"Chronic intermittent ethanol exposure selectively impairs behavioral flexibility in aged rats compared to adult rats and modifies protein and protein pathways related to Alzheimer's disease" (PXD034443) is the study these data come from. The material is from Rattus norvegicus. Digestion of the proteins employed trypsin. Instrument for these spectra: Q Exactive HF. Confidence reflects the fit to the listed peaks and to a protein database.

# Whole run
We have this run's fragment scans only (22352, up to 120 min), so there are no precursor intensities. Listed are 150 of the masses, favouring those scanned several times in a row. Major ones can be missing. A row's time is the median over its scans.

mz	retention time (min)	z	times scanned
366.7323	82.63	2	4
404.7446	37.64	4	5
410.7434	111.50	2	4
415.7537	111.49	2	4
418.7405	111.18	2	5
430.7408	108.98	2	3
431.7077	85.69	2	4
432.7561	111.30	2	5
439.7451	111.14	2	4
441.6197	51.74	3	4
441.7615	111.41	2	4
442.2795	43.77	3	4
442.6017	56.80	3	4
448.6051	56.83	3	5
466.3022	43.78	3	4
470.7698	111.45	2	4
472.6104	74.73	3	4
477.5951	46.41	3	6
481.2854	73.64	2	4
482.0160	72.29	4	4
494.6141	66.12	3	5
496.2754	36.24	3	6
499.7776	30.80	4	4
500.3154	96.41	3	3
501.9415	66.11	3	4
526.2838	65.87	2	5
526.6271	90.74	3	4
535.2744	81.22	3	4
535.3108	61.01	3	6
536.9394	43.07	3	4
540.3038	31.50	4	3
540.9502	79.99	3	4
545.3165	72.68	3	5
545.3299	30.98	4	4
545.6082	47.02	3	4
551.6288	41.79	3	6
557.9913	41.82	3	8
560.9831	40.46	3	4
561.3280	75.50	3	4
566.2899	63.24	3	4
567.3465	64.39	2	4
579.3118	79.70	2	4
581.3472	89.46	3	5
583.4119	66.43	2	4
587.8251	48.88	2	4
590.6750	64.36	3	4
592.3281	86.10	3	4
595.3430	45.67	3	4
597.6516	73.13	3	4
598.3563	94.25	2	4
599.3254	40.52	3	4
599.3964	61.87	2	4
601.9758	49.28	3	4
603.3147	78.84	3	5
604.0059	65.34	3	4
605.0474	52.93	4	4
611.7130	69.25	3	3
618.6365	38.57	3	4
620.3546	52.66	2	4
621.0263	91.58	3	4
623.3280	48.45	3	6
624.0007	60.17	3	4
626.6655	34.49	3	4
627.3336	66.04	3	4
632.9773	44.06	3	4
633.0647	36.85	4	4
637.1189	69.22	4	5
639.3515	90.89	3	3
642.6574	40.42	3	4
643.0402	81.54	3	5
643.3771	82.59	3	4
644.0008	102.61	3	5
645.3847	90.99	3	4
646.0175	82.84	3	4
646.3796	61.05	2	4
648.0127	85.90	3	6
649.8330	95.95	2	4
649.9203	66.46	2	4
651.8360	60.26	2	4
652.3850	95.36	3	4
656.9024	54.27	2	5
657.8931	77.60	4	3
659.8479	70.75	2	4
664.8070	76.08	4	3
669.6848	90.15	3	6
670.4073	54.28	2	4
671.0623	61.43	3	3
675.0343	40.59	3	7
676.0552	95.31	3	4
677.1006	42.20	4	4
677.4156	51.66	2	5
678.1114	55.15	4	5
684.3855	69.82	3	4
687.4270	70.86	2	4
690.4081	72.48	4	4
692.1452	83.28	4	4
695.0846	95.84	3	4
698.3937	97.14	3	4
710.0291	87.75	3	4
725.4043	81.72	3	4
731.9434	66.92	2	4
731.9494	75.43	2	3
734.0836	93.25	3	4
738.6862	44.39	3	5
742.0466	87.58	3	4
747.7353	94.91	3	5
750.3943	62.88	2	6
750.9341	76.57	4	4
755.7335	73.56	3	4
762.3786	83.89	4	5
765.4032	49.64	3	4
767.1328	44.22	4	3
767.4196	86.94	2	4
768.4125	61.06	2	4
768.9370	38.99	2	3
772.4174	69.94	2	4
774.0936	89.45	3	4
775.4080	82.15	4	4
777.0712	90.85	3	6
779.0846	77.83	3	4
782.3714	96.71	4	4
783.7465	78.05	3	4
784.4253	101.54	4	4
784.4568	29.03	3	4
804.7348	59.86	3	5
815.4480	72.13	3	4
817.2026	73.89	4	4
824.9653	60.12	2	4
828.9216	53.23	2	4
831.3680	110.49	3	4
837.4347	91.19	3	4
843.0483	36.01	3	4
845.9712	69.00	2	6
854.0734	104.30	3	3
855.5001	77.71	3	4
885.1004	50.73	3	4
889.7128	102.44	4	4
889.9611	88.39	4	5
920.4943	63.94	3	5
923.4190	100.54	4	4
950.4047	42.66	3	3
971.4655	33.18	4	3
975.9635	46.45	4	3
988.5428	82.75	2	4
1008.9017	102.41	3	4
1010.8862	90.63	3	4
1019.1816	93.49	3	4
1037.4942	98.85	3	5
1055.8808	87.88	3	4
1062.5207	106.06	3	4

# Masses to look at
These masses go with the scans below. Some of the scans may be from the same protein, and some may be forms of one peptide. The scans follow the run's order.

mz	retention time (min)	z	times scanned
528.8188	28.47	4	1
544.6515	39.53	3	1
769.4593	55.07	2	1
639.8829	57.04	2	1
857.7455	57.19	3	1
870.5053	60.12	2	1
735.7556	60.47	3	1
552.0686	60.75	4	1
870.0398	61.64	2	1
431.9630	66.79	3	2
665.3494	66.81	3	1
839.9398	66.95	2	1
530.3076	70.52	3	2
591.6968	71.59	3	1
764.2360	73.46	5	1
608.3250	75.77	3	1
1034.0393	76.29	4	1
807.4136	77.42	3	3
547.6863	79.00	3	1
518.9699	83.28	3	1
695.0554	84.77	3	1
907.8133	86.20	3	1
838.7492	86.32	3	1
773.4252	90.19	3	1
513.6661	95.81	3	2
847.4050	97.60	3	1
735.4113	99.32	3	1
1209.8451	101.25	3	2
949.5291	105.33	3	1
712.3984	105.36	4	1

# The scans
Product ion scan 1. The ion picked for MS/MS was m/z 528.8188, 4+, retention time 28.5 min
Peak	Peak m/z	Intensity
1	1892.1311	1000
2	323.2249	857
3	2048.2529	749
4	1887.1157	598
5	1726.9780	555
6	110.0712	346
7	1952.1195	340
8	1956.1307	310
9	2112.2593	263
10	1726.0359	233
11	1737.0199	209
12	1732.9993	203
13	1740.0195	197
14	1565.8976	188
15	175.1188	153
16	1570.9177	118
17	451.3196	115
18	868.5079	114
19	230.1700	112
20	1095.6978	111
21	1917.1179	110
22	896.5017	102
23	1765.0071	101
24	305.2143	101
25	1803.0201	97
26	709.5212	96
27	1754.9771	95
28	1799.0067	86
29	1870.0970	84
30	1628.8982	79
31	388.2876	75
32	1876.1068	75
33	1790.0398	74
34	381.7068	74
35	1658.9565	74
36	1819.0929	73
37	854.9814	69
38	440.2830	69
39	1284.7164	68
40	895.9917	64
Top candidate: no reliable match

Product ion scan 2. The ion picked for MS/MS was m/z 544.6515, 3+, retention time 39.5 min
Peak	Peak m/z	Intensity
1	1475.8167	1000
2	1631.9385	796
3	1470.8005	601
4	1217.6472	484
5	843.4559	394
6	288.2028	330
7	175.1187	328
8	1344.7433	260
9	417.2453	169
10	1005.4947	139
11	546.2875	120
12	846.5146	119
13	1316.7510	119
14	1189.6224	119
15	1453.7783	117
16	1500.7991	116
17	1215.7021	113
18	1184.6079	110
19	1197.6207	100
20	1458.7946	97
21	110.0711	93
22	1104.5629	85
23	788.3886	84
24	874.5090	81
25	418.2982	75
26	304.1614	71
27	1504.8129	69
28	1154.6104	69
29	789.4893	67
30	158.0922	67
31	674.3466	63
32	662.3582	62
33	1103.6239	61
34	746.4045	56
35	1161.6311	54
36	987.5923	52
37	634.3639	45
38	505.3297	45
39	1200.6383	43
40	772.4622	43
Top candidate: (tmtpro)-LSQRPTVEELR
Confidence: 0.99
Peak labels:
| m/z | ion |
|---|---|
| 175.1187 | y1 |
| 288.2028 | y2 |
| 417.2453 | y3 |
| 546.2875 | y4 |
| 746.4045 | y6 |
| 843.4559 | y7 |
| 418.2982 | b1 |
| 505.3297 | b2 |
| 789.4893 | b4 |
| 987.5923 | b6 |
| 1215.7021 | b8 |
| 1344.7433 | b9 |
| 158.0922 | y1-NH3 |
| 1197.6207 | y10-NH3 |
| 772.4622 | b4-NH3 |
| 1316.7510 | a9 |
| 1631.9385 | prec |

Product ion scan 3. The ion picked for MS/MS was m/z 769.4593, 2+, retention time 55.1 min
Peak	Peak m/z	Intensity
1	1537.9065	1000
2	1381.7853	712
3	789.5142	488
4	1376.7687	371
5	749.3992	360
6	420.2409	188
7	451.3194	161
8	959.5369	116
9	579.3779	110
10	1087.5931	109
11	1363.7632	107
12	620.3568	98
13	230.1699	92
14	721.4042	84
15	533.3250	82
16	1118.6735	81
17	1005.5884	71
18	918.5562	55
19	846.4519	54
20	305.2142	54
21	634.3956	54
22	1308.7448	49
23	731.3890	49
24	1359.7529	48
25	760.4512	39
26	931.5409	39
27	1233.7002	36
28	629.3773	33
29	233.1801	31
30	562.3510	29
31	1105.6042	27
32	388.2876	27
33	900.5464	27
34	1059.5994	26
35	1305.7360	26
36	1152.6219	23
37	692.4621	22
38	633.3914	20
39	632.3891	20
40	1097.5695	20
Top candidate: (tmtpro)-DLSEPLQK(tmtpro)
Confidence: 0.99
Peak labels:
| m/z | ion |
|---|---|
| 451.3194 | y1 |
| 579.3779 | y2 |
| 692.4621 | y3 |
| 789.5142 | y4 |
| 918.5562 | y5 |
| 1005.5884 | y6 |
| 1118.6735 | y7 |
| 420.2409 | b1 |
| 533.3250 | b2 |
| 620.3568 | b3 |
| 749.3992 | b4 |
| 846.4519 | b5 |
| 959.5369 | b6 |
| 1087.5931 | b7 |
| 562.3510 | y2-NH3 |
| 900.5464 | y5-H2O |
| 731.3890 | b4-H2O |
| 721.4042 | a4 |
| 931.5409 | a6 |
| 1059.5994 | a7 |
| 760.4512 | prec-H2O++ |
| 1537.9065 | prec |
| 305.2142 | whole tag |

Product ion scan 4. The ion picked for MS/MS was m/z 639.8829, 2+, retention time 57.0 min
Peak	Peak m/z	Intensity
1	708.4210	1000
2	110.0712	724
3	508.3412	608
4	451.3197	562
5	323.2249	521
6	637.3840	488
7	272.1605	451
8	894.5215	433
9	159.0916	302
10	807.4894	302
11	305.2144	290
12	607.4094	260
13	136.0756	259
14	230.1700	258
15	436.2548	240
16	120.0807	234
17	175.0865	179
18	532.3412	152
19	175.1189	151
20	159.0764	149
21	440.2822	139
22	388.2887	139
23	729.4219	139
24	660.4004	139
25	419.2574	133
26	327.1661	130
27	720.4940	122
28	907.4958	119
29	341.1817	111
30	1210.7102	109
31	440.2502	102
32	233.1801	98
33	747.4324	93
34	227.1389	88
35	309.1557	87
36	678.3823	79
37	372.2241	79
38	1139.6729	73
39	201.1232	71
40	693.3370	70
Top candidate: TGLLSVAEGK(tmtpro)
Confidence: 0.99
Peak labels:
| m/z | ion |
|---|---|
| 451.3197 | y1 |
| 508.3412 | y2 |
| 637.3840 | y3 |
| 708.4210 | y4 |
| 807.4894 | y5 |
| 894.5215 | y6 |
| 159.0764 | b2 |
| 272.1605 | b3 |
| 201.1232 | int. LS |
| 305.2144 | whole tag |

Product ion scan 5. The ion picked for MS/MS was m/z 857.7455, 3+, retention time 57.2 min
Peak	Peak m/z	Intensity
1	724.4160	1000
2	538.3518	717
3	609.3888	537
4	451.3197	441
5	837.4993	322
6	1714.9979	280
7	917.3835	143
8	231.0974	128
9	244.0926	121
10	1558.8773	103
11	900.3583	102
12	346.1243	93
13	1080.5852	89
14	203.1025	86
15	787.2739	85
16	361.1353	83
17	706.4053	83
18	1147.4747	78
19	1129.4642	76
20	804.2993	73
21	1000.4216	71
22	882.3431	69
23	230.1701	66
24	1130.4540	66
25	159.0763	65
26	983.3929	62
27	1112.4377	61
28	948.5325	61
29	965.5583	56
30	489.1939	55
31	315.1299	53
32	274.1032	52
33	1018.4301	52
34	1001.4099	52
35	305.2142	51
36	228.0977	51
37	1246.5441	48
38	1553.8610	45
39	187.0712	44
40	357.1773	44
Top candidate: TEDETNNLTEVSSADQLDASK(tmtpro)
Confidence: 0.99
Peak labels:
| m/z | ion |
|---|---|
| 451.3197 | y1 |
| 538.3518 | y2 |
| 609.3888 | y3 |
| 724.4160 | y4 |
| 837.4993 | y5 |
| 965.5583 | y6 |
| 1080.5852 | y7 |
| 231.0974 | b2 |
| 346.1243 | b3 |
| 804.2993 | b7 |
| 917.3835 | b8 |
| 1018.4301 | b9 |
| 1147.4747 | b10 |
| 1246.5441 | b11 |
| 706.4053 | y4-H2O |
| 948.5325 | y6-NH3 |
| 787.2739 | b7-NH3 |
| 900.3583 | b8-NH3 |
| 1000.4216 | b9-H2O |
| 1001.4099 | b9-NH3 |
| 1129.4642 | b10-H2O |
| 1130.4540 | b10-NH3 |
| 203.1025 | a2 |
| 159.0763 | int. SA |
| 187.0712 | int. AD |
| 244.0926 | int. DQ |
| 274.1032 | int. SAD |
| 315.1299 | int. ADQ |
| 357.1773 | int. DQL |
| 361.1353 | int. SSAD |
| 305.2142 | whole tag |

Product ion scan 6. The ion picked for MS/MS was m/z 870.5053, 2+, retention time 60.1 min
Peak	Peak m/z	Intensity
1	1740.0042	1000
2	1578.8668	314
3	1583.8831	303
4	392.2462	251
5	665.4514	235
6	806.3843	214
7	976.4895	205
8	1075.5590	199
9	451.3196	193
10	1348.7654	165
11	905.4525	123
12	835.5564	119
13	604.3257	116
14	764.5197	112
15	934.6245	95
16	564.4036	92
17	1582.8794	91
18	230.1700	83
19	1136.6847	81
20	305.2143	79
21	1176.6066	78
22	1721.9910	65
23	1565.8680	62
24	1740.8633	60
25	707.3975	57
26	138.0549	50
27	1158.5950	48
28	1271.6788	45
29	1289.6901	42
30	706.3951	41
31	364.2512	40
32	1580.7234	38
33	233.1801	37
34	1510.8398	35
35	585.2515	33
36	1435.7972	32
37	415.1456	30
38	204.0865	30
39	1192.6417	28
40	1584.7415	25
Top candidate: (tmtpro)-SPDSDVAVTLK(tmtpro)
Confidence: 0.99
Peak labels:
| m/z | ion |
|---|---|
| 451.3196 | y1 |
| 564.4036 | y2 |
| 665.4514 | y3 |
| 764.5197 | y4 |
| 835.5564 | y5 |
| 934.6245 | y6 |
| 1136.6847 | y8 |
| 1348.7654 | y10 |
| 392.2462 | b1 |
| 604.3257 | b3 |
| 806.3843 | b5 |
| 905.4525 | b6 |
| 976.4895 | b7 |
| 1075.5590 | b8 |
| 1176.6066 | b9 |
| 1289.6901 | b10 |
| 1158.5950 | b9-H2O |
| 1271.6788 | b10-H2O |
| 364.2512 | a1 |
| 1740.0042 | prec |
| 415.1456 | int. PDSD |
| 585.2515 | int. PDSDVA |
| 305.2143 | whole tag |

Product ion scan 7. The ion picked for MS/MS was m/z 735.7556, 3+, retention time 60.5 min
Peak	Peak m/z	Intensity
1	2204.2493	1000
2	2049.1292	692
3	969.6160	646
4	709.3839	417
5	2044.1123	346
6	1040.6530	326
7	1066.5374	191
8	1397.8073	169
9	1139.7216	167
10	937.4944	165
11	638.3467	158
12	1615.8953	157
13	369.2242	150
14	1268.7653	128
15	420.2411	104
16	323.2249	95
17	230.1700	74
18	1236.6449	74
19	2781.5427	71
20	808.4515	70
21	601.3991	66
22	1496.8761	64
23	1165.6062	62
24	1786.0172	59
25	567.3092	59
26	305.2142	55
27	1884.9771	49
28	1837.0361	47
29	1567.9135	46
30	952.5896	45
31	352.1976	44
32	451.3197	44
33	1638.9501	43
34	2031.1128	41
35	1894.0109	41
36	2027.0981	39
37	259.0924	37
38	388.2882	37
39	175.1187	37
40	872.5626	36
Top candidate: (tmtpro)-DFAAVEEVAPAK(tmtpro)PPR
Confidence: 0.99
Peak labels:
| m/z | ion |
|---|---|
| 175.1187 | y1 |
| 369.2242 | y3 |
| 872.5626 | y5 |
| 969.6160 | y6 |
| 1040.6530 | y7 |
| 1139.7216 | y8 |
| 1268.7653 | y9 |
| 1397.8073 | y10 |
| 1496.8761 | y11 |
| 1567.9135 | y12 |
| 1638.9501 | y13 |
| 1786.0172 | y14 |
| 420.2411 | b1 |
| 567.3092 | b2 |
| 638.3467 | b3 |
| 709.3839 | b4 |
| 808.4515 | b5 |
| 937.4944 | b6 |
| 1066.5374 | b7 |
| 1165.6062 | b8 |
| 1236.6449 | b9 |
| 1837.0361 | b12 |
| 352.1976 | y3-NH3 |
| 952.5896 | y6-NH3 |
| 259.0924 | int. EE |
| 601.3991 | int. PAK(tmtpro) |
| 305.2142 | whole tag |

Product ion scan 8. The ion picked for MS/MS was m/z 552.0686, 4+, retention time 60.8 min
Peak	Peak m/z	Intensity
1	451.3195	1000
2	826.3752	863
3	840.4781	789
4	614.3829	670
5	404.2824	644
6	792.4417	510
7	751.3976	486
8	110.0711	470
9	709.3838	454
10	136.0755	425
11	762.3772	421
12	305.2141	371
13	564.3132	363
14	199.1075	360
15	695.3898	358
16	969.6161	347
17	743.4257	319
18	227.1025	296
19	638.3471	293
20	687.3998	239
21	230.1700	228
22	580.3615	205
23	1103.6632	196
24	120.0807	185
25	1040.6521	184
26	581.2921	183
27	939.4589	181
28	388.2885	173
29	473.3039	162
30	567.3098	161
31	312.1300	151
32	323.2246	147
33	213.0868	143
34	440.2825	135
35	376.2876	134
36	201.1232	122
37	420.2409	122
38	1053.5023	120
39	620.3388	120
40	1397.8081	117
Same neutral mass as scan 7, in a different charge state and at about the same time. The peaks in common include scan 7's b1, b2, b3, b4, y6, y7 and y10.
Top candidate: (tmtpro)-DFAAVEEVAPAK(tmtpro)PPR
Confidence: 0.99
Peak labels:
| m/z | ion |
|---|---|
| 969.6161 | y6 |
| 1040.6521 | y7 |
| 1397.8081 | y10 |
| 420.2409 | b1 |
| 567.3098 | b2 |
| 638.3471 | b3 |
| 709.3838 | b4 |
| 620.3388 | b3-H2O |
| 120.0807 | immonium F |
| 305.2141 | whole tag |

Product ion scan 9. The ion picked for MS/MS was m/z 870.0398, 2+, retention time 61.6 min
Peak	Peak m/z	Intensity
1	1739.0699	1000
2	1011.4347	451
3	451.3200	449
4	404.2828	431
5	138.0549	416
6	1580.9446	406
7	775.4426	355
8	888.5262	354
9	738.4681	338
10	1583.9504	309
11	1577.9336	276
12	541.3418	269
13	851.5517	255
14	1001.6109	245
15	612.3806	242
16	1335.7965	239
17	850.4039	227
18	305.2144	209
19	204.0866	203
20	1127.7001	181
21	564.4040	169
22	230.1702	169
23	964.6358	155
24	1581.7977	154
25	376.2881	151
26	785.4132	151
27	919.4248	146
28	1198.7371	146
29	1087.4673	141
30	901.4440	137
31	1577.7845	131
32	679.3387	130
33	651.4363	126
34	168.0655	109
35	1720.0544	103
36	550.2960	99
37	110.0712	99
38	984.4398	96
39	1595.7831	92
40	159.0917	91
Top candidate: (tmtpro)-VHAYIISSLK(tmtpro)
Confidence: 0.99
Peak labels:
| m/z | ion |
|---|---|
| 451.3200 | y1 |
| 564.4040 | y2 |
| 651.4363 | y3 |
| 738.4681 | y4 |
| 851.5517 | y5 |
| 964.6358 | y6 |
| 1127.7001 | y7 |
| 1198.7371 | y8 |
| 1335.7965 | y9 |
| 404.2828 | b1 |
| 541.3418 | b2 |
| 612.3806 | b3 |
| 775.4426 | b4 |
| 888.5262 | b5 |
| 1001.6109 | b6 |
| 376.2881 | a1 |
| 1739.0699 | prec |
| 110.0712 | immonium H |
| 305.2144 | whole tag |

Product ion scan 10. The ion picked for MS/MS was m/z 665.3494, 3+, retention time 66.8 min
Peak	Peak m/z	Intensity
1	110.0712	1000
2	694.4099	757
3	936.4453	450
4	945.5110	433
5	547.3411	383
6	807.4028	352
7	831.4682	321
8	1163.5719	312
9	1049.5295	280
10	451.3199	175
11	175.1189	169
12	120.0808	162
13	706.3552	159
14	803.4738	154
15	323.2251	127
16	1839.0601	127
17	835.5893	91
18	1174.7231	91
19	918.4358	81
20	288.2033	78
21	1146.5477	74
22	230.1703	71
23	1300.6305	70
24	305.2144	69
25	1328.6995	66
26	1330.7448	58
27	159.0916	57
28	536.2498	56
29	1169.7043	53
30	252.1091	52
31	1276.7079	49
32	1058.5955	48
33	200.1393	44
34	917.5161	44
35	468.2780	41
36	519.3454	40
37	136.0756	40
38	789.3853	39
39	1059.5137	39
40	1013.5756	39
Top candidate: (tmtpro)-LEFHNIETGIMTER
Confidence: 0.99
Peak labels:
| m/z | ion |
|---|---|
| 175.1189 | y1 |
| 536.2498 | y4 |
| 706.3552 | y6 |
| 807.4028 | y7 |
| 936.4453 | y8 |
| 1049.5295 | y9 |
| 1163.5719 | y10 |
| 1300.6305 | y11 |
| 547.3411 | b2 |
| 694.4099 | b3 |
| 831.4682 | b4 |
| 945.5110 | b5 |
| 1058.5955 | b6 |
| 789.3853 | y7-H2O |
| 918.4358 | y8-H2O |
| 1146.5477 | y10-NH3 |
| 519.3454 | a2 |
| 803.4738 | a4 |
| 917.5161 | a5 |
| 252.1091 | int. HN |
| 110.0712 | immonium H |
| 120.0808 | immonium F |
| 305.2144 | whole tag |

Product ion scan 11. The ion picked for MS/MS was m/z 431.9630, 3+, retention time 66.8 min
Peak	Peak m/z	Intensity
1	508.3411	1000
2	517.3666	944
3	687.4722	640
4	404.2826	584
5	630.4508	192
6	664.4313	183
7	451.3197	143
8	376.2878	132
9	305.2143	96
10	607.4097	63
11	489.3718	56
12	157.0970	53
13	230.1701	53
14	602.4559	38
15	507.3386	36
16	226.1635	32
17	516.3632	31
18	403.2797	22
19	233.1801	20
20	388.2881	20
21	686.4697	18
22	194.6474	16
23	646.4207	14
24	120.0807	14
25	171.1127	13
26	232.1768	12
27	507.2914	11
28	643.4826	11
Top candidate: (tmtpro)-VLIGVGK(tmtpro)
Confidence: 0.99
Peak labels:
| m/z | ion |
|---|---|
| 451.3197 | y1 |
| 226.1635 | y1++ |
| 508.3411 | y2 |
| 607.4097 | y3 |
| 664.4313 | y4 |
| 404.2826 | b1 |
| 517.3666 | b2 |
| 630.4508 | b3 |
| 687.4722 | b4 |
| 646.4207 | y4-H2O |
| 376.2878 | a1 |
| 489.3718 | a2 |
| 602.4559 | a3 |
| 157.0970 | int. GV |
| 171.1127 | int. IG |
| 305.2143 | whole tag |

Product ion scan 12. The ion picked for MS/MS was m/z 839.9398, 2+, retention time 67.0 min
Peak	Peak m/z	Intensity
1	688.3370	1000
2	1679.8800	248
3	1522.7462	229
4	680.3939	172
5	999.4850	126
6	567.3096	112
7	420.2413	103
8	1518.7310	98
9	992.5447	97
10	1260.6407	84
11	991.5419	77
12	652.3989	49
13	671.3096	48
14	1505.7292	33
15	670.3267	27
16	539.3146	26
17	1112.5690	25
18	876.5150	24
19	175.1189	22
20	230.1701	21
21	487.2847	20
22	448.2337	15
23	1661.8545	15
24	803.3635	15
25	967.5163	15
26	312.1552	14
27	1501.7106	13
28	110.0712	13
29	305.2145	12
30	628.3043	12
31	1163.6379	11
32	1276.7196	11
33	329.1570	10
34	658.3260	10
Top candidate: (tmtpro)-DFLPVDPSASNGR
Confidence: 0.70
Competing matches: (tmtpro)-DFLPVDPASSNGR, probability 0.30
The fragments do not clearly separate these candidates.
Peak labels under the best match:
| m/z | ion |
|---|---|
| 175.1189 | y1 |
| 688.3370 | y7 |
| 803.3635 | y8 |
| 999.4850 | y10 |
| 1112.5690 | y11 |
| 420.2413 | b1 |
| 567.3096 | b2 |
| 680.3939 | b3 |
| 876.5150 | b5 |
| 991.5419 | b6 |
| 329.1570 | y3-NH3 |
| 670.3267 | y7-H2O |
| 671.3096 | y7-NH3 |
| 539.3146 | a2 |
| 652.3989 | a3 |
| 312.1552 | int. PVD |
| 305.2145 | whole tag |

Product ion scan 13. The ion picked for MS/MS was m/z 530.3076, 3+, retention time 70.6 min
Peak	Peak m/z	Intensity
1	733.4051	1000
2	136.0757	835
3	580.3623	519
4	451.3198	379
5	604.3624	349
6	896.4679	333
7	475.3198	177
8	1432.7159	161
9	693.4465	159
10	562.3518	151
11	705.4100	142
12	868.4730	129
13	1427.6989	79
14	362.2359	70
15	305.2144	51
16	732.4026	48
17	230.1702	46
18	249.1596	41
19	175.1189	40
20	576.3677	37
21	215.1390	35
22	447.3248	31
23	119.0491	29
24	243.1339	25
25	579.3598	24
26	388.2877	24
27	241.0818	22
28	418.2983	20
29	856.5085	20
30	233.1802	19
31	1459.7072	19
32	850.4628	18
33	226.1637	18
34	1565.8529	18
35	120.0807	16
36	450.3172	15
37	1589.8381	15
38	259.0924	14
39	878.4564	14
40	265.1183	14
Top candidate: (tmtpro)-GLEEYLEK(tmtpro)
Confidence: 0.99
Peak labels:
| m/z | ion |
|---|---|
| 451.3198 | y1 |
| 226.1637 | y1++ |
| 580.3623 | y2 |
| 693.4465 | y3 |
| 856.5085 | y4 |
| 362.2359 | b1 |
| 475.3198 | b2 |
| 604.3624 | b3 |
| 733.4051 | b4 |
| 896.4679 | b5 |
| 562.3518 | y2-H2O |
| 878.4564 | b5-H2O |
| 447.3248 | a2 |
| 576.3677 | a3 |
| 705.4100 | a4 |
| 868.4730 | a5 |
| 215.1390 | int. LE-CO |
| 241.0818 | int. EE-H2O |
| 243.1339 | int. LE |
| 259.0924 | int. EE |
| 136.0757 | immonium Y |
| 305.2144 | whole tag |

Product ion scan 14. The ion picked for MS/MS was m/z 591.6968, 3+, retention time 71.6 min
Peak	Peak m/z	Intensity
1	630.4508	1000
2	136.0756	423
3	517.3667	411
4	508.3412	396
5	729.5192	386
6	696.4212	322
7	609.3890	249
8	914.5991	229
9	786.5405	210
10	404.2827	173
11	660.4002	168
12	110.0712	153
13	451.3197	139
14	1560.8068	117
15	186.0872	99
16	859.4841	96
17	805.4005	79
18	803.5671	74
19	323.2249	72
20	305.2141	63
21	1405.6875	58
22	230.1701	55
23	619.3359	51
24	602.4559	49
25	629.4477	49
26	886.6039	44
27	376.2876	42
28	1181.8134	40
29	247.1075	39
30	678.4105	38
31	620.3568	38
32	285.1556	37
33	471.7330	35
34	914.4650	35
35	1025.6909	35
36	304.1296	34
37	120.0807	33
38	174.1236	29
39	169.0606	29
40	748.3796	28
Top candidate: (tmtpro)-VLLVGQYSTGK(tmtpro)
Confidence: 0.99
Peak labels:
| m/z | ion |
|---|---|
| 451.3197 | y1 |
| 508.3412 | y2 |
| 609.3890 | y3 |
| 696.4212 | y4 |
| 859.4841 | y5 |
| 404.2827 | b1 |
| 517.3667 | b2 |
| 630.4508 | b3 |
| 729.5192 | b4 |
| 786.5405 | b5 |
| 914.5991 | b6 |
| 678.4105 | y4-H2O |
| 376.2876 | a1 |
| 602.4559 | a3 |
| 886.6039 | a6 |
| 186.0872 | int. GQ |
| 285.1556 | int. VGQ |
| 136.0756 | immonium Y |
| 305.2141 | whole tag |

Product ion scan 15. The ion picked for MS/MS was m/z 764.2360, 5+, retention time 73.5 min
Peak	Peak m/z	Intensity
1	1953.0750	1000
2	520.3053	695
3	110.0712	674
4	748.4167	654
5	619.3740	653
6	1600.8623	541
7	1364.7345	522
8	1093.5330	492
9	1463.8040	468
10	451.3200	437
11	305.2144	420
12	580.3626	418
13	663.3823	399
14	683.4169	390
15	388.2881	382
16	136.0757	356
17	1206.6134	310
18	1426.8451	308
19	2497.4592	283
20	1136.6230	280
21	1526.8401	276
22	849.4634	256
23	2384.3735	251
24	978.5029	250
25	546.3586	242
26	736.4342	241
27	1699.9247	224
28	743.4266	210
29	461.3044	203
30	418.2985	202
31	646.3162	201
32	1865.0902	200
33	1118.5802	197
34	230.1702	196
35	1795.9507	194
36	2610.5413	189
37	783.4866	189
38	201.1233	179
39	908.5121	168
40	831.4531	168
Top candidate: (tmtpro)-SQVETEDLILK(tmtpro)PGVVHVIDIDRGDEK(tmtpro)
Confidence: 0.99
Peak labels:
| m/z | ion |
|---|---|
| 451.3200 | y1 |
| 580.3626 | y2 |
| 908.5121 | y5 |
| 1136.6230 | y7 |
| 1364.7345 | y9 |
| 1463.8040 | y10 |
| 1600.8623 | y11 |
| 1699.9247 | y12 |
| 1953.0750 | y15 |
| 520.3053 | b2 |
| 619.3740 | b3 |
| 748.4167 | b4 |
| 849.4634 | b5 |
| 978.5029 | b6 |
| 1093.5330 | b7 |
| 1206.6134 | b8 |
| 1865.0902 | b11 |
| 831.4531 | b5-H2O |
| 110.0712 | immonium H |
| 305.2144 | whole tag |

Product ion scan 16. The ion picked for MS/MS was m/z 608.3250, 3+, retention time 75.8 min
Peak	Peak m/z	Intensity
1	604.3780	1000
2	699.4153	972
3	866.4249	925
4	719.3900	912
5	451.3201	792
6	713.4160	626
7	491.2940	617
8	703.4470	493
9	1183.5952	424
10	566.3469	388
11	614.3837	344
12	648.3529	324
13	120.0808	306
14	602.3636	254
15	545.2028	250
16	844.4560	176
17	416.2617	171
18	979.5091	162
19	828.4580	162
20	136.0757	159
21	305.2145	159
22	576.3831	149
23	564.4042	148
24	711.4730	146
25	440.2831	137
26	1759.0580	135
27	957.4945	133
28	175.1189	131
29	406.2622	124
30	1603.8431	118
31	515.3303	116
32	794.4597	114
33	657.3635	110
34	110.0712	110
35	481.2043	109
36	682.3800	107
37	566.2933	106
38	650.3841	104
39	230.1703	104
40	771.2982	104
Top candidate: (tmtpro)-VEDAM(ox)LMFDK(tmtpro)
Confidence: 0.99
Peak labels:
| m/z | ion |
|---|---|
| 451.3201 | y1 |
| 566.3469 | y2 |
| 713.4160 | y3 |
| 844.4560 | y4 |
| 648.3529 | b3 |
| 719.3900 | b4 |
| 866.4249 | b5 |
| 979.5091 | b6 |
| 120.0808 | immonium F |
| 305.2145 | whole tag |

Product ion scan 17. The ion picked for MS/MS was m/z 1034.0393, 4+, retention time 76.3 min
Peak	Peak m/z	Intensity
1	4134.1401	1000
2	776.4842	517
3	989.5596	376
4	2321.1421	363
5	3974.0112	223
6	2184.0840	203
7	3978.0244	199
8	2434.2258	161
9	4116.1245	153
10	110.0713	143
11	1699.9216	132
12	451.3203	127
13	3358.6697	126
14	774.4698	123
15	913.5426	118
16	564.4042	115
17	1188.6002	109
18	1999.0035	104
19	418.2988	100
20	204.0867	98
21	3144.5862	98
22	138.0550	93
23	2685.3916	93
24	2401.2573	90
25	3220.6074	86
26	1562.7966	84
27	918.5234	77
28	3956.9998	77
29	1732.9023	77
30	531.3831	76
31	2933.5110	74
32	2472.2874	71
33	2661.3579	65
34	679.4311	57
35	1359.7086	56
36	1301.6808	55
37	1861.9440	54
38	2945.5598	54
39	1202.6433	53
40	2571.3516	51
Top candidate: (tmtpro)-LLQDSGAPDGTLNIIHGQHEAVNFIC(cam)DHPDIK(tmtpro)
Confidence: 0.99
Peak labels:
| m/z | ion |
|---|---|
| 451.3203 | y1 |
| 564.4042 | y2 |
| 679.4311 | y3 |
| 776.4842 | y4 |
| 913.5426 | y5 |
| 1188.6002 | y7 |
| 1301.6808 | y8 |
| 1562.7966 | y10 |
| 1732.9023 | y12 |
| 1861.9440 | y13 |
| 1999.0035 | y14 |
| 2184.0840 | y16 |
| 2321.1421 | y17 |
| 2434.2258 | y18 |
| 2661.3579 | y20 |
| 3144.5862 | y25 |
| 418.2988 | b1 |
| 531.3831 | b2 |
| 774.4698 | b4 |
| 918.5234 | b6 |
| 989.5596 | b7 |
| 1359.7086 | b11 |
| 1699.9216 | b14 |
| 2401.2573 | b20 |
| 2472.2874 | b21 |
| 2571.3516 | b22 |
| 2685.3916 | b23 |
| 2945.5598 | b25 |
| 3220.6074 | b27 |
| 110.0713 | immonium H |

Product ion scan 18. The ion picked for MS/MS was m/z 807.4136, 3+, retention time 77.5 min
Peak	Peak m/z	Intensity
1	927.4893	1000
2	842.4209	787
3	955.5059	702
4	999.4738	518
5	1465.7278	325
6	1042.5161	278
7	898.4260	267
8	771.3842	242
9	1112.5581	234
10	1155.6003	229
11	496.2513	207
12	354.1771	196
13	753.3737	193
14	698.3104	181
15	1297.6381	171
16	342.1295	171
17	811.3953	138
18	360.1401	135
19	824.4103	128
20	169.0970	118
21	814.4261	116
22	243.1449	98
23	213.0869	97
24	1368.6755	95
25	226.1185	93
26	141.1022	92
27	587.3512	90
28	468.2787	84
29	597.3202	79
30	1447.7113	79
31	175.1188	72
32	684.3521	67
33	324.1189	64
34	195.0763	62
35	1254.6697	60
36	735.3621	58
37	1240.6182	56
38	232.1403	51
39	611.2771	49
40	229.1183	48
Top candidate: (tmtpro)-YESSALPAGQLTSLSDYASR
Confidence: 0.99
Peak labels:
| m/z | ion |
|---|---|
| 175.1188 | y1 |
| 496.2513 | y4 |
| 611.2771 | y5 |
| 698.3104 | y6 |
| 811.3953 | y7 |
| 898.4260 | y8 |
| 999.4738 | y9 |
| 1112.5581 | y10 |
| 1240.6182 | y11 |
| 1297.6381 | y12 |
| 1368.6755 | y13 |
| 1465.7278 | y14 |
| 468.2787 | b1 |
| 597.3202 | b2 |
| 684.3521 | b3 |
| 771.3842 | b4 |
| 842.4209 | b5 |
| 955.5059 | b6 |
| 1447.7113 | y14-H2O |
| 753.3737 | b4-H2O |
| 824.4103 | b5-H2O |
| 814.4261 | a5 |
| 141.1022 | int. PA-CO |
| 169.0970 | int. PA |
| 226.1185 | int. PAG |
| 354.1771 | int. PAGQ |

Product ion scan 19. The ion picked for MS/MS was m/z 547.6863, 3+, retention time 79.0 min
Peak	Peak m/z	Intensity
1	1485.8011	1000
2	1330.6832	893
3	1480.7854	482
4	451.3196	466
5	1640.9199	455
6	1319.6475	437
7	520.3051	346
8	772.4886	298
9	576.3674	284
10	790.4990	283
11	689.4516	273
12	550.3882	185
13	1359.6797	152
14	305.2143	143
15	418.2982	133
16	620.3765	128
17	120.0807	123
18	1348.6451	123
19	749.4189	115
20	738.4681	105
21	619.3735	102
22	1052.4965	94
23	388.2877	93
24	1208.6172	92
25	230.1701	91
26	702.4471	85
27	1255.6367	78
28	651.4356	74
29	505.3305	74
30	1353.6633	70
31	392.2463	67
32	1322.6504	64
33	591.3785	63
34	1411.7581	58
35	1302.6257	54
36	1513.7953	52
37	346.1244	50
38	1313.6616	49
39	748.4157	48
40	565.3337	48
Top candidate: (tmtpro)-LSALTLSTVK(tmtpro)
Confidence: 0.99
Peak labels:
| m/z | ion |
|---|---|
| 451.3196 | y1 |
| 550.3882 | y2 |
| 651.4356 | y3 |
| 738.4681 | y4 |
| 418.2982 | b1 |
| 505.3305 | b2 |
| 576.3674 | b3 |
| 689.4516 | b4 |
| 790.4990 | b5 |
| 772.4886 | b5-H2O |
| 305.2143 | whole tag |

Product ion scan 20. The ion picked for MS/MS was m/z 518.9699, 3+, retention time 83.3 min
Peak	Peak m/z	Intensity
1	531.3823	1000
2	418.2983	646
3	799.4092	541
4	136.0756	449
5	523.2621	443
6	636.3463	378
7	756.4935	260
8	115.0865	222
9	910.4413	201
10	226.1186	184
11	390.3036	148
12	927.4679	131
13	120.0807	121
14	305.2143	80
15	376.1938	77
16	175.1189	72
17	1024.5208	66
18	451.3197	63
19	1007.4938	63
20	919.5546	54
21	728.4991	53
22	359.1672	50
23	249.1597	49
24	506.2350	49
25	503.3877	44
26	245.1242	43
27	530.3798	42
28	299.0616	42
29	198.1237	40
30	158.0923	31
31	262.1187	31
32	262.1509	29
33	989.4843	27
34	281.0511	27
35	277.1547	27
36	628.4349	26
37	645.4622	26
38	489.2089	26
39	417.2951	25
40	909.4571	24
Top candidate: (tmtpro)-ILPQYIFNSR
Confidence: 0.99
Peak labels:
| m/z | ion |
|---|---|
| 175.1189 | y1 |
| 262.1509 | y2 |
| 376.1938 | y3 |
| 523.2621 | y4 |
| 636.3463 | y5 |
| 799.4092 | y6 |
| 927.4679 | y7 |
| 1024.5208 | y8 |
| 418.2983 | b1 |
| 531.3823 | b2 |
| 628.4349 | b3 |
| 756.4935 | b4 |
| 919.5546 | b5 |
| 158.0923 | y1-NH3 |
| 245.1242 | y2-NH3 |
| 359.1672 | y3-NH3 |
| 506.2350 | y4-NH3 |
| 909.4571 | y7-H2O |
| 910.4413 | y7-NH3 |
| 1007.4938 | y8-NH3 |
| 390.3036 | a1 |
| 503.3877 | a2 |
| 728.4991 | a4 |
| 198.1237 | int. PQ-CO |
| 226.1186 | int. PQ |
| 249.1597 | int. YI-CO |
| 262.1187 | int. FN |
| 277.1547 | int. YI |
| 120.0807 | immonium F |
| 136.0756 | immonium Y |
| 305.2143 | whole tag |

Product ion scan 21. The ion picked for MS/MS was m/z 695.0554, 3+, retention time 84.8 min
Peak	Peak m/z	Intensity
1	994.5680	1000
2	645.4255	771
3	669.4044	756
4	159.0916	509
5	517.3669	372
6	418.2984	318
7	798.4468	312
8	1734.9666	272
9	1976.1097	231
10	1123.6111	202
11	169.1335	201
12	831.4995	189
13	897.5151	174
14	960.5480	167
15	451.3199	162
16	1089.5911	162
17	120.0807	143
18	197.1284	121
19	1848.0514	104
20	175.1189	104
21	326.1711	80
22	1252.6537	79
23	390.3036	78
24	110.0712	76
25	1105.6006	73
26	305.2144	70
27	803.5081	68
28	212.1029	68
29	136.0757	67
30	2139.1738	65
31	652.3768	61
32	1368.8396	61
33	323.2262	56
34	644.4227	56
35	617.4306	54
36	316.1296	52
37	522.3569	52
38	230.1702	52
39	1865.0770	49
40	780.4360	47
Top candidate: (tmtpro)-IVQWEEPVEPNGLIR
Confidence: 0.99
Peak labels:
| m/z | ion |
|---|---|
| 175.1189 | y1 |
| 669.4044 | y6 |
| 798.4468 | y7 |
| 897.5151 | y8 |
| 994.5680 | y9 |
| 1123.6111 | y10 |
| 1252.6537 | y11 |
| 418.2984 | b1 |
| 517.3669 | b2 |
| 645.4255 | b3 |
| 831.4995 | b4 |
| 960.5480 | b5 |
| 1089.5911 | b6 |
| 652.3768 | y6-NH3 |
| 780.4360 | y7-H2O |
| 1105.6006 | y10-H2O |
| 390.3036 | a1 |
| 617.4306 | a3 |
| 803.5081 | a4 |
| 169.1335 | int. PV-CO |
| 197.1284 | int. PV |
| 212.1029 | int. PN |
| 316.1296 | int. WE |
| 326.1711 | int. EPV |
| 159.0916 | immonium W |
| 305.2144 | whole tag |

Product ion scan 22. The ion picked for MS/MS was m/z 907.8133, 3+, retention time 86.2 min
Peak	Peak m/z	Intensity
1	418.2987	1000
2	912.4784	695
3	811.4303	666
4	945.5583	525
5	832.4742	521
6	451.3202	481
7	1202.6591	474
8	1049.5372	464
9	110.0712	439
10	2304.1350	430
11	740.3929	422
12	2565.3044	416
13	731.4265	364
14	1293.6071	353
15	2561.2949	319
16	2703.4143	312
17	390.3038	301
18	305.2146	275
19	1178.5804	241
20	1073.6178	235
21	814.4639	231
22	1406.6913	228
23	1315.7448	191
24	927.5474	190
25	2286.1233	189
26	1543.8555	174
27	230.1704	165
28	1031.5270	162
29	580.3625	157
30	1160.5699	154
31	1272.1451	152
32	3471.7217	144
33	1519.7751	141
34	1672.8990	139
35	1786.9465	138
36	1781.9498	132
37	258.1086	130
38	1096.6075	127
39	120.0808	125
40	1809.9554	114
Top candidate: (tmtpro)-LPTDTLQELLDEHTAC(cam)EK(tmtpro)
Confidence: 0.99
Peak labels:
| m/z | ion |
|---|---|
| 451.3202 | y1 |
| 580.3625 | y2 |
| 740.3929 | y3 |
| 811.4303 | y4 |
| 912.4784 | y5 |
| 1049.5372 | y6 |
| 1178.5804 | y7 |
| 1293.6071 | y8 |
| 1406.6913 | y9 |
| 1519.7751 | y10 |
| 2304.1350 | y17 |
| 418.2987 | b1 |
| 731.4265 | b4 |
| 832.4742 | b5 |
| 945.5583 | b6 |
| 1073.6178 | b7 |
| 1202.6591 | b8 |
| 1315.7448 | b9 |
| 1543.8555 | b11 |
| 1672.8990 | b12 |
| 1809.9554 | b13 |
| 1031.5270 | y6-H2O |
| 1160.5699 | y7-H2O |
| 2286.1233 | y17-H2O |
| 814.4639 | b5-H2O |
| 927.5474 | b6-H2O |
| 390.3038 | a1 |
| 1781.9498 | a13 |
| 258.1086 | int. QE |
| 110.0712 | immonium H |
| 305.2146 | whole tag |

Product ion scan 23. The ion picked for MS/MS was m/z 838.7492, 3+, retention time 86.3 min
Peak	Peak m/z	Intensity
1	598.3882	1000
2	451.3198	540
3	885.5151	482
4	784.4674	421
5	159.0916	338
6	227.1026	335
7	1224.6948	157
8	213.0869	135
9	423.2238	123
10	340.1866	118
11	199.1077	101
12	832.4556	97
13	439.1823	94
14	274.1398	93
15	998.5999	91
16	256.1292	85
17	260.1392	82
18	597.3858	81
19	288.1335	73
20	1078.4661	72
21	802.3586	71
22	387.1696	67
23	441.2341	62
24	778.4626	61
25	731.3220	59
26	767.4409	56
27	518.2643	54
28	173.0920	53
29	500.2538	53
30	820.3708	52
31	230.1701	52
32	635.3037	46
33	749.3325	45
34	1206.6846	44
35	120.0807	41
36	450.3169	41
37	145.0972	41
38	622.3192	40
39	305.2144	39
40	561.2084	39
Top candidate: TATMLC(cam)AASGNPDPEITWFK(tmtpro)
Confidence: 0.99
Peak labels:
| m/z | ion |
|---|---|
| 451.3198 | y1 |
| 598.3882 | y2 |
| 784.4674 | y3 |
| 885.5151 | y4 |
| 998.5999 | y5 |
| 1224.6948 | y7 |
| 173.0920 | b2 |
| 274.1398 | b3 |
| 518.2643 | b5 |
| 749.3325 | b7 |
| 820.3708 | b8 |
| 1078.4661 | b11 |
| 767.4409 | y3-NH3 |
| 1206.6846 | y7-H2O |
| 256.1292 | b3-H2O |
| 387.1696 | b4-H2O |
| 500.2538 | b5-H2O |
| 731.3220 | b7-H2O |
| 802.3586 | b8-H2O |
| 145.0972 | a2 |
| 199.1077 | int. PE-CO |
| 213.0869 | int. PD |
| 227.1026 | int. PE |
| 260.1392 | int. TW-CO |
| 288.1335 | int. TW |
| 340.1866 | int. PEI |
| 439.1823 | int. PDPE |
| 441.2341 | int. PEIT |
| 120.0807 | immonium F |
| 159.0916 | immonium W |
| 305.2144 | whole tag |

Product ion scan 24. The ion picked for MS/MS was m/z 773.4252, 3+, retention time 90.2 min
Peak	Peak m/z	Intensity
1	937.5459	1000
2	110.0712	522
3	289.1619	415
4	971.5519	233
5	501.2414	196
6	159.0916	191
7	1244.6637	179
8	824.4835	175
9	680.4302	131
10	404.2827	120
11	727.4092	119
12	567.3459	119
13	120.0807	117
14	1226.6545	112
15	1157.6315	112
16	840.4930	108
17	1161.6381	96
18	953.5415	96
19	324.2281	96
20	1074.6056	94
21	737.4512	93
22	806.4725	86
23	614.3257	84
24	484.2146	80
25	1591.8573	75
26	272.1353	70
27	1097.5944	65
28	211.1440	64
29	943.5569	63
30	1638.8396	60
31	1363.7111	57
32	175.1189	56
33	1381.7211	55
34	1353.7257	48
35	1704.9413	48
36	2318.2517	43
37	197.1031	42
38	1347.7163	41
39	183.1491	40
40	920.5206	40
Top candidate: (tmtpro)-VYIGSFWSHPLLIPDNR
Confidence: 0.99
Peak labels:
| m/z | ion |
|---|---|
| 175.1189 | y1 |
| 289.1619 | y2 |
| 501.2414 | y4 |
| 614.3257 | y5 |
| 727.4092 | y6 |
| 840.4930 | y7 |
| 937.5459 | y8 |
| 1074.6056 | y9 |
| 1161.6381 | y10 |
| 1347.7163 | y11 |
| 1638.8396 | y14 |
| 404.2827 | b1 |
| 567.3459 | b2 |
| 680.4302 | b3 |
| 737.4512 | b4 |
| 824.4835 | b5 |
| 971.5519 | b6 |
| 1157.6315 | b7 |
| 1244.6637 | b8 |
| 1381.7211 | b9 |
| 1591.8573 | b11 |
| 1704.9413 | b12 |
| 272.1353 | y2-NH3 |
| 484.2146 | y4-NH3 |
| 920.5206 | y8-NH3 |
| 806.4725 | b5-H2O |
| 953.5415 | b6-H2O |
| 1226.6545 | b8-H2O |
| 1363.7111 | b9-H2O |
| 943.5569 | a6 |
| 1353.7257 | a9 |
| 2318.2517 | prec |
| 183.1491 | int. PL-CO |
| 211.1440 | int. PL |
| 324.2281 | int. PLL |
| 110.0712 | immonium H |
| 120.0807 | immonium F |
| 159.0916 | immonium W |

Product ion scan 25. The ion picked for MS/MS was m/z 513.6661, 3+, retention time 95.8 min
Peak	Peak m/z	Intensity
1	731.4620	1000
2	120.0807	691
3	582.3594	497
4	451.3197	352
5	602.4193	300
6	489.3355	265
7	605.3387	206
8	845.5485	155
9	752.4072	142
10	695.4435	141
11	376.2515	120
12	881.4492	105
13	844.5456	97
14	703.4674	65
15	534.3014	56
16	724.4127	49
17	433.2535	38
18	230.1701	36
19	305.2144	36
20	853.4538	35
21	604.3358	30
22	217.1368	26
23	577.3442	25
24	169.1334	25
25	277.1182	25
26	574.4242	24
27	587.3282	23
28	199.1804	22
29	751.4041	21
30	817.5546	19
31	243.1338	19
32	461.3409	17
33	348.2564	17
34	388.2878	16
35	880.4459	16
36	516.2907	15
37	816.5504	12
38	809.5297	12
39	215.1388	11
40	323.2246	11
Top candidate: (tmtpro)-ALLEIIMK(tmtpro)
Confidence: 0.99
Peak labels:
| m/z | ion |
|---|---|
| 451.3197 | y1 |
| 582.3594 | y2 |
| 695.4435 | y3 |
| 376.2515 | b1 |
| 489.3355 | b2 |
| 602.4193 | b3 |
| 731.4620 | b4 |
| 844.5456 | b5 |
| 348.2564 | a1 |
| 461.3409 | a2 |
| 574.4242 | a3 |
| 703.4674 | a4 |
| 816.5504 | a5 |
| 215.1388 | int. LE-CO |
| 243.1338 | int. LE |
| 305.2144 | whole tag |

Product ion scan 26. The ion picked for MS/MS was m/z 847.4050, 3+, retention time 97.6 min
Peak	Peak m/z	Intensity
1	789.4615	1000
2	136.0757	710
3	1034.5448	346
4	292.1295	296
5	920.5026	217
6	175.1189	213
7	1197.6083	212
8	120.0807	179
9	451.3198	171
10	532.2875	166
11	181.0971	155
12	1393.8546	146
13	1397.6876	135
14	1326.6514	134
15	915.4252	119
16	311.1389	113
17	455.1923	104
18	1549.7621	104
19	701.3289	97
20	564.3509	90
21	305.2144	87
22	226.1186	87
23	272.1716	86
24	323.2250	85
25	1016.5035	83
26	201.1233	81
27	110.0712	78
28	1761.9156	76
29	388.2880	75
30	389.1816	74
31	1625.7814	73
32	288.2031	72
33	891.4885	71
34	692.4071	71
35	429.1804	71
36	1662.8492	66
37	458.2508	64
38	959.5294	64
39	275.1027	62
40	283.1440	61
Top candidate: YQYFVVDPMAEYNMPQYILR
Confidence: 0.99
Peak labels:
| m/z | ion |
|---|---|
| 175.1189 | y1 |
| 288.2031 | y2 |
| 564.3509 | y4 |
| 692.4071 | y5 |
| 789.4615 | y6 |
| 920.5026 | y7 |
| 1034.5448 | y8 |
| 1197.6083 | y9 |
| 1326.6514 | y10 |
| 1397.6876 | y11 |
| 1625.7814 | y13 |
| 292.1295 | b2 |
| 455.1923 | b3 |
| 701.3289 | b5 |
| 915.4252 | b7 |
| 275.1027 | b2-NH3 |
| 226.1186 | int. PQ |
| 283.1440 | int. YF-CO |
| 311.1389 | int. YF |
| 389.1816 | int. PQY |
| 429.1804 | int. PMAE |
| 120.0807 | immonium F |
| 136.0757 | immonium Y |

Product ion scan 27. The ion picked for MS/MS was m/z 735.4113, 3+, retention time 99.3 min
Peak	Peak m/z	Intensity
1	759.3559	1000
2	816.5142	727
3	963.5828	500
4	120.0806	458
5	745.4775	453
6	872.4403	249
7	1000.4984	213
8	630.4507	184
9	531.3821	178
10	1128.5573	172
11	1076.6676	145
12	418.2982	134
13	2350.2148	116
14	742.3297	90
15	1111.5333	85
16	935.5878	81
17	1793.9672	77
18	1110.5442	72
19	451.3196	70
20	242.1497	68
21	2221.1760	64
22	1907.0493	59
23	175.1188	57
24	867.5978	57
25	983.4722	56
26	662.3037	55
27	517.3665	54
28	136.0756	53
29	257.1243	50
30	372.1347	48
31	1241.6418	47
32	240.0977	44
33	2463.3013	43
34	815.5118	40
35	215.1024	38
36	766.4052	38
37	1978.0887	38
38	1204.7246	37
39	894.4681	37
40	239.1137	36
Top candidate: (tmtpro)-LIVDAFLQQLPNC(cam)VNR
Confidence: 0.99
Peak labels:
| m/z | ion |
|---|---|
| 175.1188 | y1 |
| 662.3037 | y5 |
| 759.3559 | y6 |
| 872.4403 | y7 |
| 1000.4984 | y8 |
| 1128.5573 | y9 |
| 1241.6418 | y10 |
| 418.2982 | b1 |
| 531.3821 | b2 |
| 630.4507 | b3 |
| 745.4775 | b4 |
| 816.5142 | b5 |
| 963.5828 | b6 |
| 1076.6676 | b7 |
| 1204.7246 | b8 |
| 742.3297 | y6-NH3 |
| 983.4722 | y8-NH3 |
| 1111.5333 | y9-NH3 |
| 935.5878 | a6 |
| 215.1024 | int. VD |
| 242.1497 | int. LQ |
| 257.1243 | int. QQ |
| 372.1347 | int. PNC(cam) |
| 120.0806 | immonium F |

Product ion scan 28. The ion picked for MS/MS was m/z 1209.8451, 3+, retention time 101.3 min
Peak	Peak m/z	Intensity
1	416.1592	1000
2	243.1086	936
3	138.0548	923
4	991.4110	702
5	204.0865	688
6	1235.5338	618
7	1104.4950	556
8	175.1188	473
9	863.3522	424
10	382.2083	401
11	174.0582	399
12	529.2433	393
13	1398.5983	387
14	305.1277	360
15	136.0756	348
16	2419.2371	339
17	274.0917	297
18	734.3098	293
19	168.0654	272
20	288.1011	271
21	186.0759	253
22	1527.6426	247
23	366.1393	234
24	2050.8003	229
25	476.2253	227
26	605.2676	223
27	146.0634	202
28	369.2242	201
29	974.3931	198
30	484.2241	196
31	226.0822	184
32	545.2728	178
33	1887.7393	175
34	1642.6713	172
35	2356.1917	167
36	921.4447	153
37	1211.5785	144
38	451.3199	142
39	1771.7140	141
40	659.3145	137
Top candidate: (ac)-MNQIEPGVQYNYVYDEDEYMIQEEEWDR
Confidence: 0.99
Peak labels:
| m/z | ion |
|---|---|
| 175.1188 | y1 |
| 476.2253 | y3 |
| 605.2676 | y4 |
| 734.3098 | y5 |
| 863.3522 | y6 |
| 991.4110 | y7 |
| 1104.4950 | y8 |
| 1235.5338 | y9 |
| 1398.5983 | y10 |
| 1527.6426 | y11 |
| 1642.6713 | y12 |
| 1771.7140 | y13 |
| 174.0582 | b1 |
| 288.1011 | b2 |
| 416.1592 | b3 |
| 529.2433 | b4 |
| 974.3931 | y7-NH3 |
| 146.0634 | a1 |
| 243.1086 | int. NQ |
| 382.2083 | int. PGVQ |
| 545.2728 | int. PGVQY |
| 659.3145 | int. PGVQYN |
| 136.0756 | immonium Y |

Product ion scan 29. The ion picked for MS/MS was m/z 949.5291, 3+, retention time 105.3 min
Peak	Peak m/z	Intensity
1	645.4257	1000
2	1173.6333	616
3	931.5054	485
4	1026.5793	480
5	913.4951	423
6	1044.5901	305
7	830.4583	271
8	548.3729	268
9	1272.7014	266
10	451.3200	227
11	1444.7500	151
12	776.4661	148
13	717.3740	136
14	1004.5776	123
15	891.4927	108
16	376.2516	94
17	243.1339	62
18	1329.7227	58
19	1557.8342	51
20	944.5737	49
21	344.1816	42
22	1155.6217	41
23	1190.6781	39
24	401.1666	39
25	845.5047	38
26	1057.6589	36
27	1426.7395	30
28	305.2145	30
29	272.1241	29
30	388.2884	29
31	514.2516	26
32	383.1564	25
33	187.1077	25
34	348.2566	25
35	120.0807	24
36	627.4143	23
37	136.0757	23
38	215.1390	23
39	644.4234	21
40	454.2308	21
Top candidate: (tmtpro)-APDELTLEVGDIVSVIDMPPK(tmtpro)
Confidence: 0.99
Peak labels:
| m/z | ion |
|---|---|
| 451.3200 | y1 |
| 548.3729 | y2 |
| 645.4257 | y3 |
| 776.4661 | y4 |
| 891.4927 | y5 |
| 1004.5776 | y6 |
| 1190.6781 | y8 |
| 376.2516 | b1 |
| 717.3740 | b4 |
| 830.4583 | b5 |
| 931.5054 | b6 |
| 1044.5901 | b7 |
| 1173.6333 | b8 |
| 1272.7014 | b9 |
| 1329.7227 | b10 |
| 1444.7500 | b11 |
| 1557.8342 | b12 |
| 627.4143 | y3-H2O |
| 913.4951 | b6-H2O |
| 1026.5793 | b7-H2O |
| 1155.6217 | b8-H2O |
| 1426.7395 | b11-H2O |
| 348.2566 | a1 |
| 187.1077 | int. VS |
| 215.1390 | int. LT |
| 243.1339 | int. EL |
| 272.1241 | int. VGD |
| 344.1816 | int. ELT |
| 401.1666 | int. EVGD |
| 305.2145 | whole tag |

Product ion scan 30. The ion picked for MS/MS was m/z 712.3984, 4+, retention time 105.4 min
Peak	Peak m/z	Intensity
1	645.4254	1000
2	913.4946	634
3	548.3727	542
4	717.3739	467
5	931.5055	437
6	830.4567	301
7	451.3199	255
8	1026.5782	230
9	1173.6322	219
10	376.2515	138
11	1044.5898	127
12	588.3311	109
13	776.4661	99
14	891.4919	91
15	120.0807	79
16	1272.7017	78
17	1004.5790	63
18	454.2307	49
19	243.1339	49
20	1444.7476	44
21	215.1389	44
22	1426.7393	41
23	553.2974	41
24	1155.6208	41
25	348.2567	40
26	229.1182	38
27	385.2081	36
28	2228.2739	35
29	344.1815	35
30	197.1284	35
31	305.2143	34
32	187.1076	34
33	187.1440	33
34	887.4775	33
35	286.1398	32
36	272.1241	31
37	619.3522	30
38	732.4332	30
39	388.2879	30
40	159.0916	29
The same neutral mass as scan 29, at another charge and at about the same time. Recurring here: scan 29's b9, b11, y1, y2, y3, y4, y5 and y6.
Top candidate: (tmtpro)-APDELTLEVGDIVSVIDMPPK(tmtpro)
Confidence: 0.99
Peak labels:
| m/z | ion |
|---|---|
| 451.3199 | y1 |
| 548.3727 | y2 |
| 645.4254 | y3 |
| 776.4661 | y4 |
| 891.4919 | y5 |
| 1004.5790 | y6 |
| 376.2515 | b1 |
| 588.3311 | b3 |
| 717.3739 | b4 |
| 830.4567 | b5 |
| 931.5055 | b6 |
| 1044.5898 | b7 |
| 1173.6322 | b8 |
| 1272.7017 | b9 |
| 1444.7476 | b11 |
| 913.4946 | b6-H2O |
| 1026.5782 | b7-H2O |
| 1155.6208 | b8-H2O |
| 1426.7393 | b11-H2O |
| 348.2567 | a1 |
| 187.1076 | int. VS |
| 187.1440 | int. LT-CO |
| 197.1284 | int. LT-H2O |
| 215.1389 | int. LT |
| 229.1182 | int. EV |
| 243.1339 | int. EL |
| 272.1241 | int. VGD |
| 286.1398 | int. EVG |
| 344.1815 | int. ELT |
| 385.2081 | int. VGDI |
| 305.2143 | whole tag |

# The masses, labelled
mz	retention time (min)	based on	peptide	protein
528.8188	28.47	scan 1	unlabelled	-
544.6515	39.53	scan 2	(tmtpro)-LSQRPTVEELR	Phactr1
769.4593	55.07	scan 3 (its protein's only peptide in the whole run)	(tmtpro)-DLSEPLQK(tmtpro)	Bcl2l13 (rests on one peptide)
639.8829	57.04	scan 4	TGLLSVAEGK(tmtpro)	Arhgap32
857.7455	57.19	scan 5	TEDETNNLTEVSSADQLDASK(tmtpro)	Wdr44
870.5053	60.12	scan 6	(tmtpro)-SPDSDVAVTLK(tmtpro)	Eif5b
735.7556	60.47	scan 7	(tmtpro)-DFAAVEEVAPAK(tmtpro)PPR	Wdr44
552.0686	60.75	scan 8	(tmtpro)-DFAAVEEVAPAK(tmtpro)PPR	Wdr44
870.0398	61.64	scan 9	(tmtpro)-VHAYIISSLK(tmtpro)	Ehd1 (or a close relative)
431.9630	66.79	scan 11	(tmtpro)-VLIGVGK(tmtpro)	Sf3b3
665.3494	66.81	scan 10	(tmtpro)-LEFHNIETGIMTER	Nrxn2
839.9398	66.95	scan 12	(tmtpro)-DFLPVDPSASNGR (uncertain)	Ptprs, if the peptide is right
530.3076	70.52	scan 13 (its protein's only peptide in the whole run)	(tmtpro)-GLEEYLEK(tmtpro)	Snx27 (rests on one peptide)
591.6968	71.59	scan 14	(tmtpro)-VLLVGQYSTGK(tmtpro)	Ehd1 (or a close relative)
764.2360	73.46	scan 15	(tmtpro)-SQVETEDLILK(tmtpro)PGVVHVIDIDRGDEK(tmtpro)	Aqp4
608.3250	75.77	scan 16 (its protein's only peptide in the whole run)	(tmtpro)-VEDAM(ox)LMFDK(tmtpro)	Msi2 (rests on one peptide)
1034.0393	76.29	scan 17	(tmtpro)-LLQDSGAPDGTLNIIHGQHEAVNFIC(cam)DHPDIK(tmtpro)	Aldh6a1
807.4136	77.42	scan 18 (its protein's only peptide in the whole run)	(tmtpro)-YESSALPAGQLTSLSDYASR	Trap1 (rests on one peptide)
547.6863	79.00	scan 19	(tmtpro)-LSALTLSTVK(tmtpro)	Nrxn2
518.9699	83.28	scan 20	(tmtpro)-ILPQYIFNSR	Eif5b
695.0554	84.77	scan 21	(tmtpro)-IVQWEEPVEPNGLIR	Ptprs
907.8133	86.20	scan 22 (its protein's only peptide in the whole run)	(tmtpro)-LPTDTLQELLDEHTAC(cam)EK(tmtpro)	Abcg3 (rests on one peptide)
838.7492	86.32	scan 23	TATMLC(cam)AASGNPDPEITWFK(tmtpro)	Ptprs
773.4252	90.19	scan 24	(tmtpro)-VYIGSFWSHPLLIPDNR	Ehd1 (or a close relative)
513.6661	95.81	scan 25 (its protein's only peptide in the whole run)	(tmtpro)-ALLEIIMK(tmtpro)	Dnajb14 (rests on one peptide)
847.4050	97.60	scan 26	YQYFVVDPMAEYNMPQYILR	Ptprs (or a close relative)
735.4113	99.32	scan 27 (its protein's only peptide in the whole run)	(tmtpro)-LIVDAFLQQLPNC(cam)VNR	Upf2 (rests on one peptide)
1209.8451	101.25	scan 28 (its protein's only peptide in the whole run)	(ac)-MNQIEPGVQYNYVYDEDEYMIQEEEWDR	Actn2 (rests on one peptide)
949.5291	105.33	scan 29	(tmtpro)-APDELTLEVGDIVSVIDMPPK(tmtpro)	Arhgap32
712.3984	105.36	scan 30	(tmtpro)-APDELTLEVGDIVSVIDMPPK(tmtpro)	Arhgap32

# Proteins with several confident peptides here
- Scans 4, 29 and 30: 2 peptides of Rho GTPase activating protein 32 (Arhgap32, A0ABK0LN08). These scans cover residues 299-319 and 1827-1836 of its 2112 residues.
- Scans 5, 7 and 8: 2 peptides of WD repeat-containing protein 44 (Wdr44, Q9R037). These scans cover residues 143-163 and 194-208 of its 908 residues.
- Scans 6 and 20: 2 peptides of Eukaryotic translation initiation factor 5B (Eif5b, B2GUV7). These scans cover residues 763-773 and 1092-1101 of its 1216 residues.
- Scans 9, 14 and 24: 3 peptides of EH domain-containing protein 1 (Ehd1, Q641Z6). These scans cover residues 61-71, 252-268 and 306-315 of its 534 residues. Each could also come from a close relative.
- Scans 10 and 19: 2 peptides of Neurexin-2 (Nrxn2, Q63374). These scans cover residues 161-170 and 858-871 of its 1715 residues.
- Scans 21, 23 and 26: 3 peptides of Receptor-type tyrosine-protein phosphatase S (Ptprs, Q64605). These scans cover residues 151-170, 431-445 and 1761-1780 of its 1907 residues. 1 of the peptides could also come from a close relative. Scan 12 may belong here too.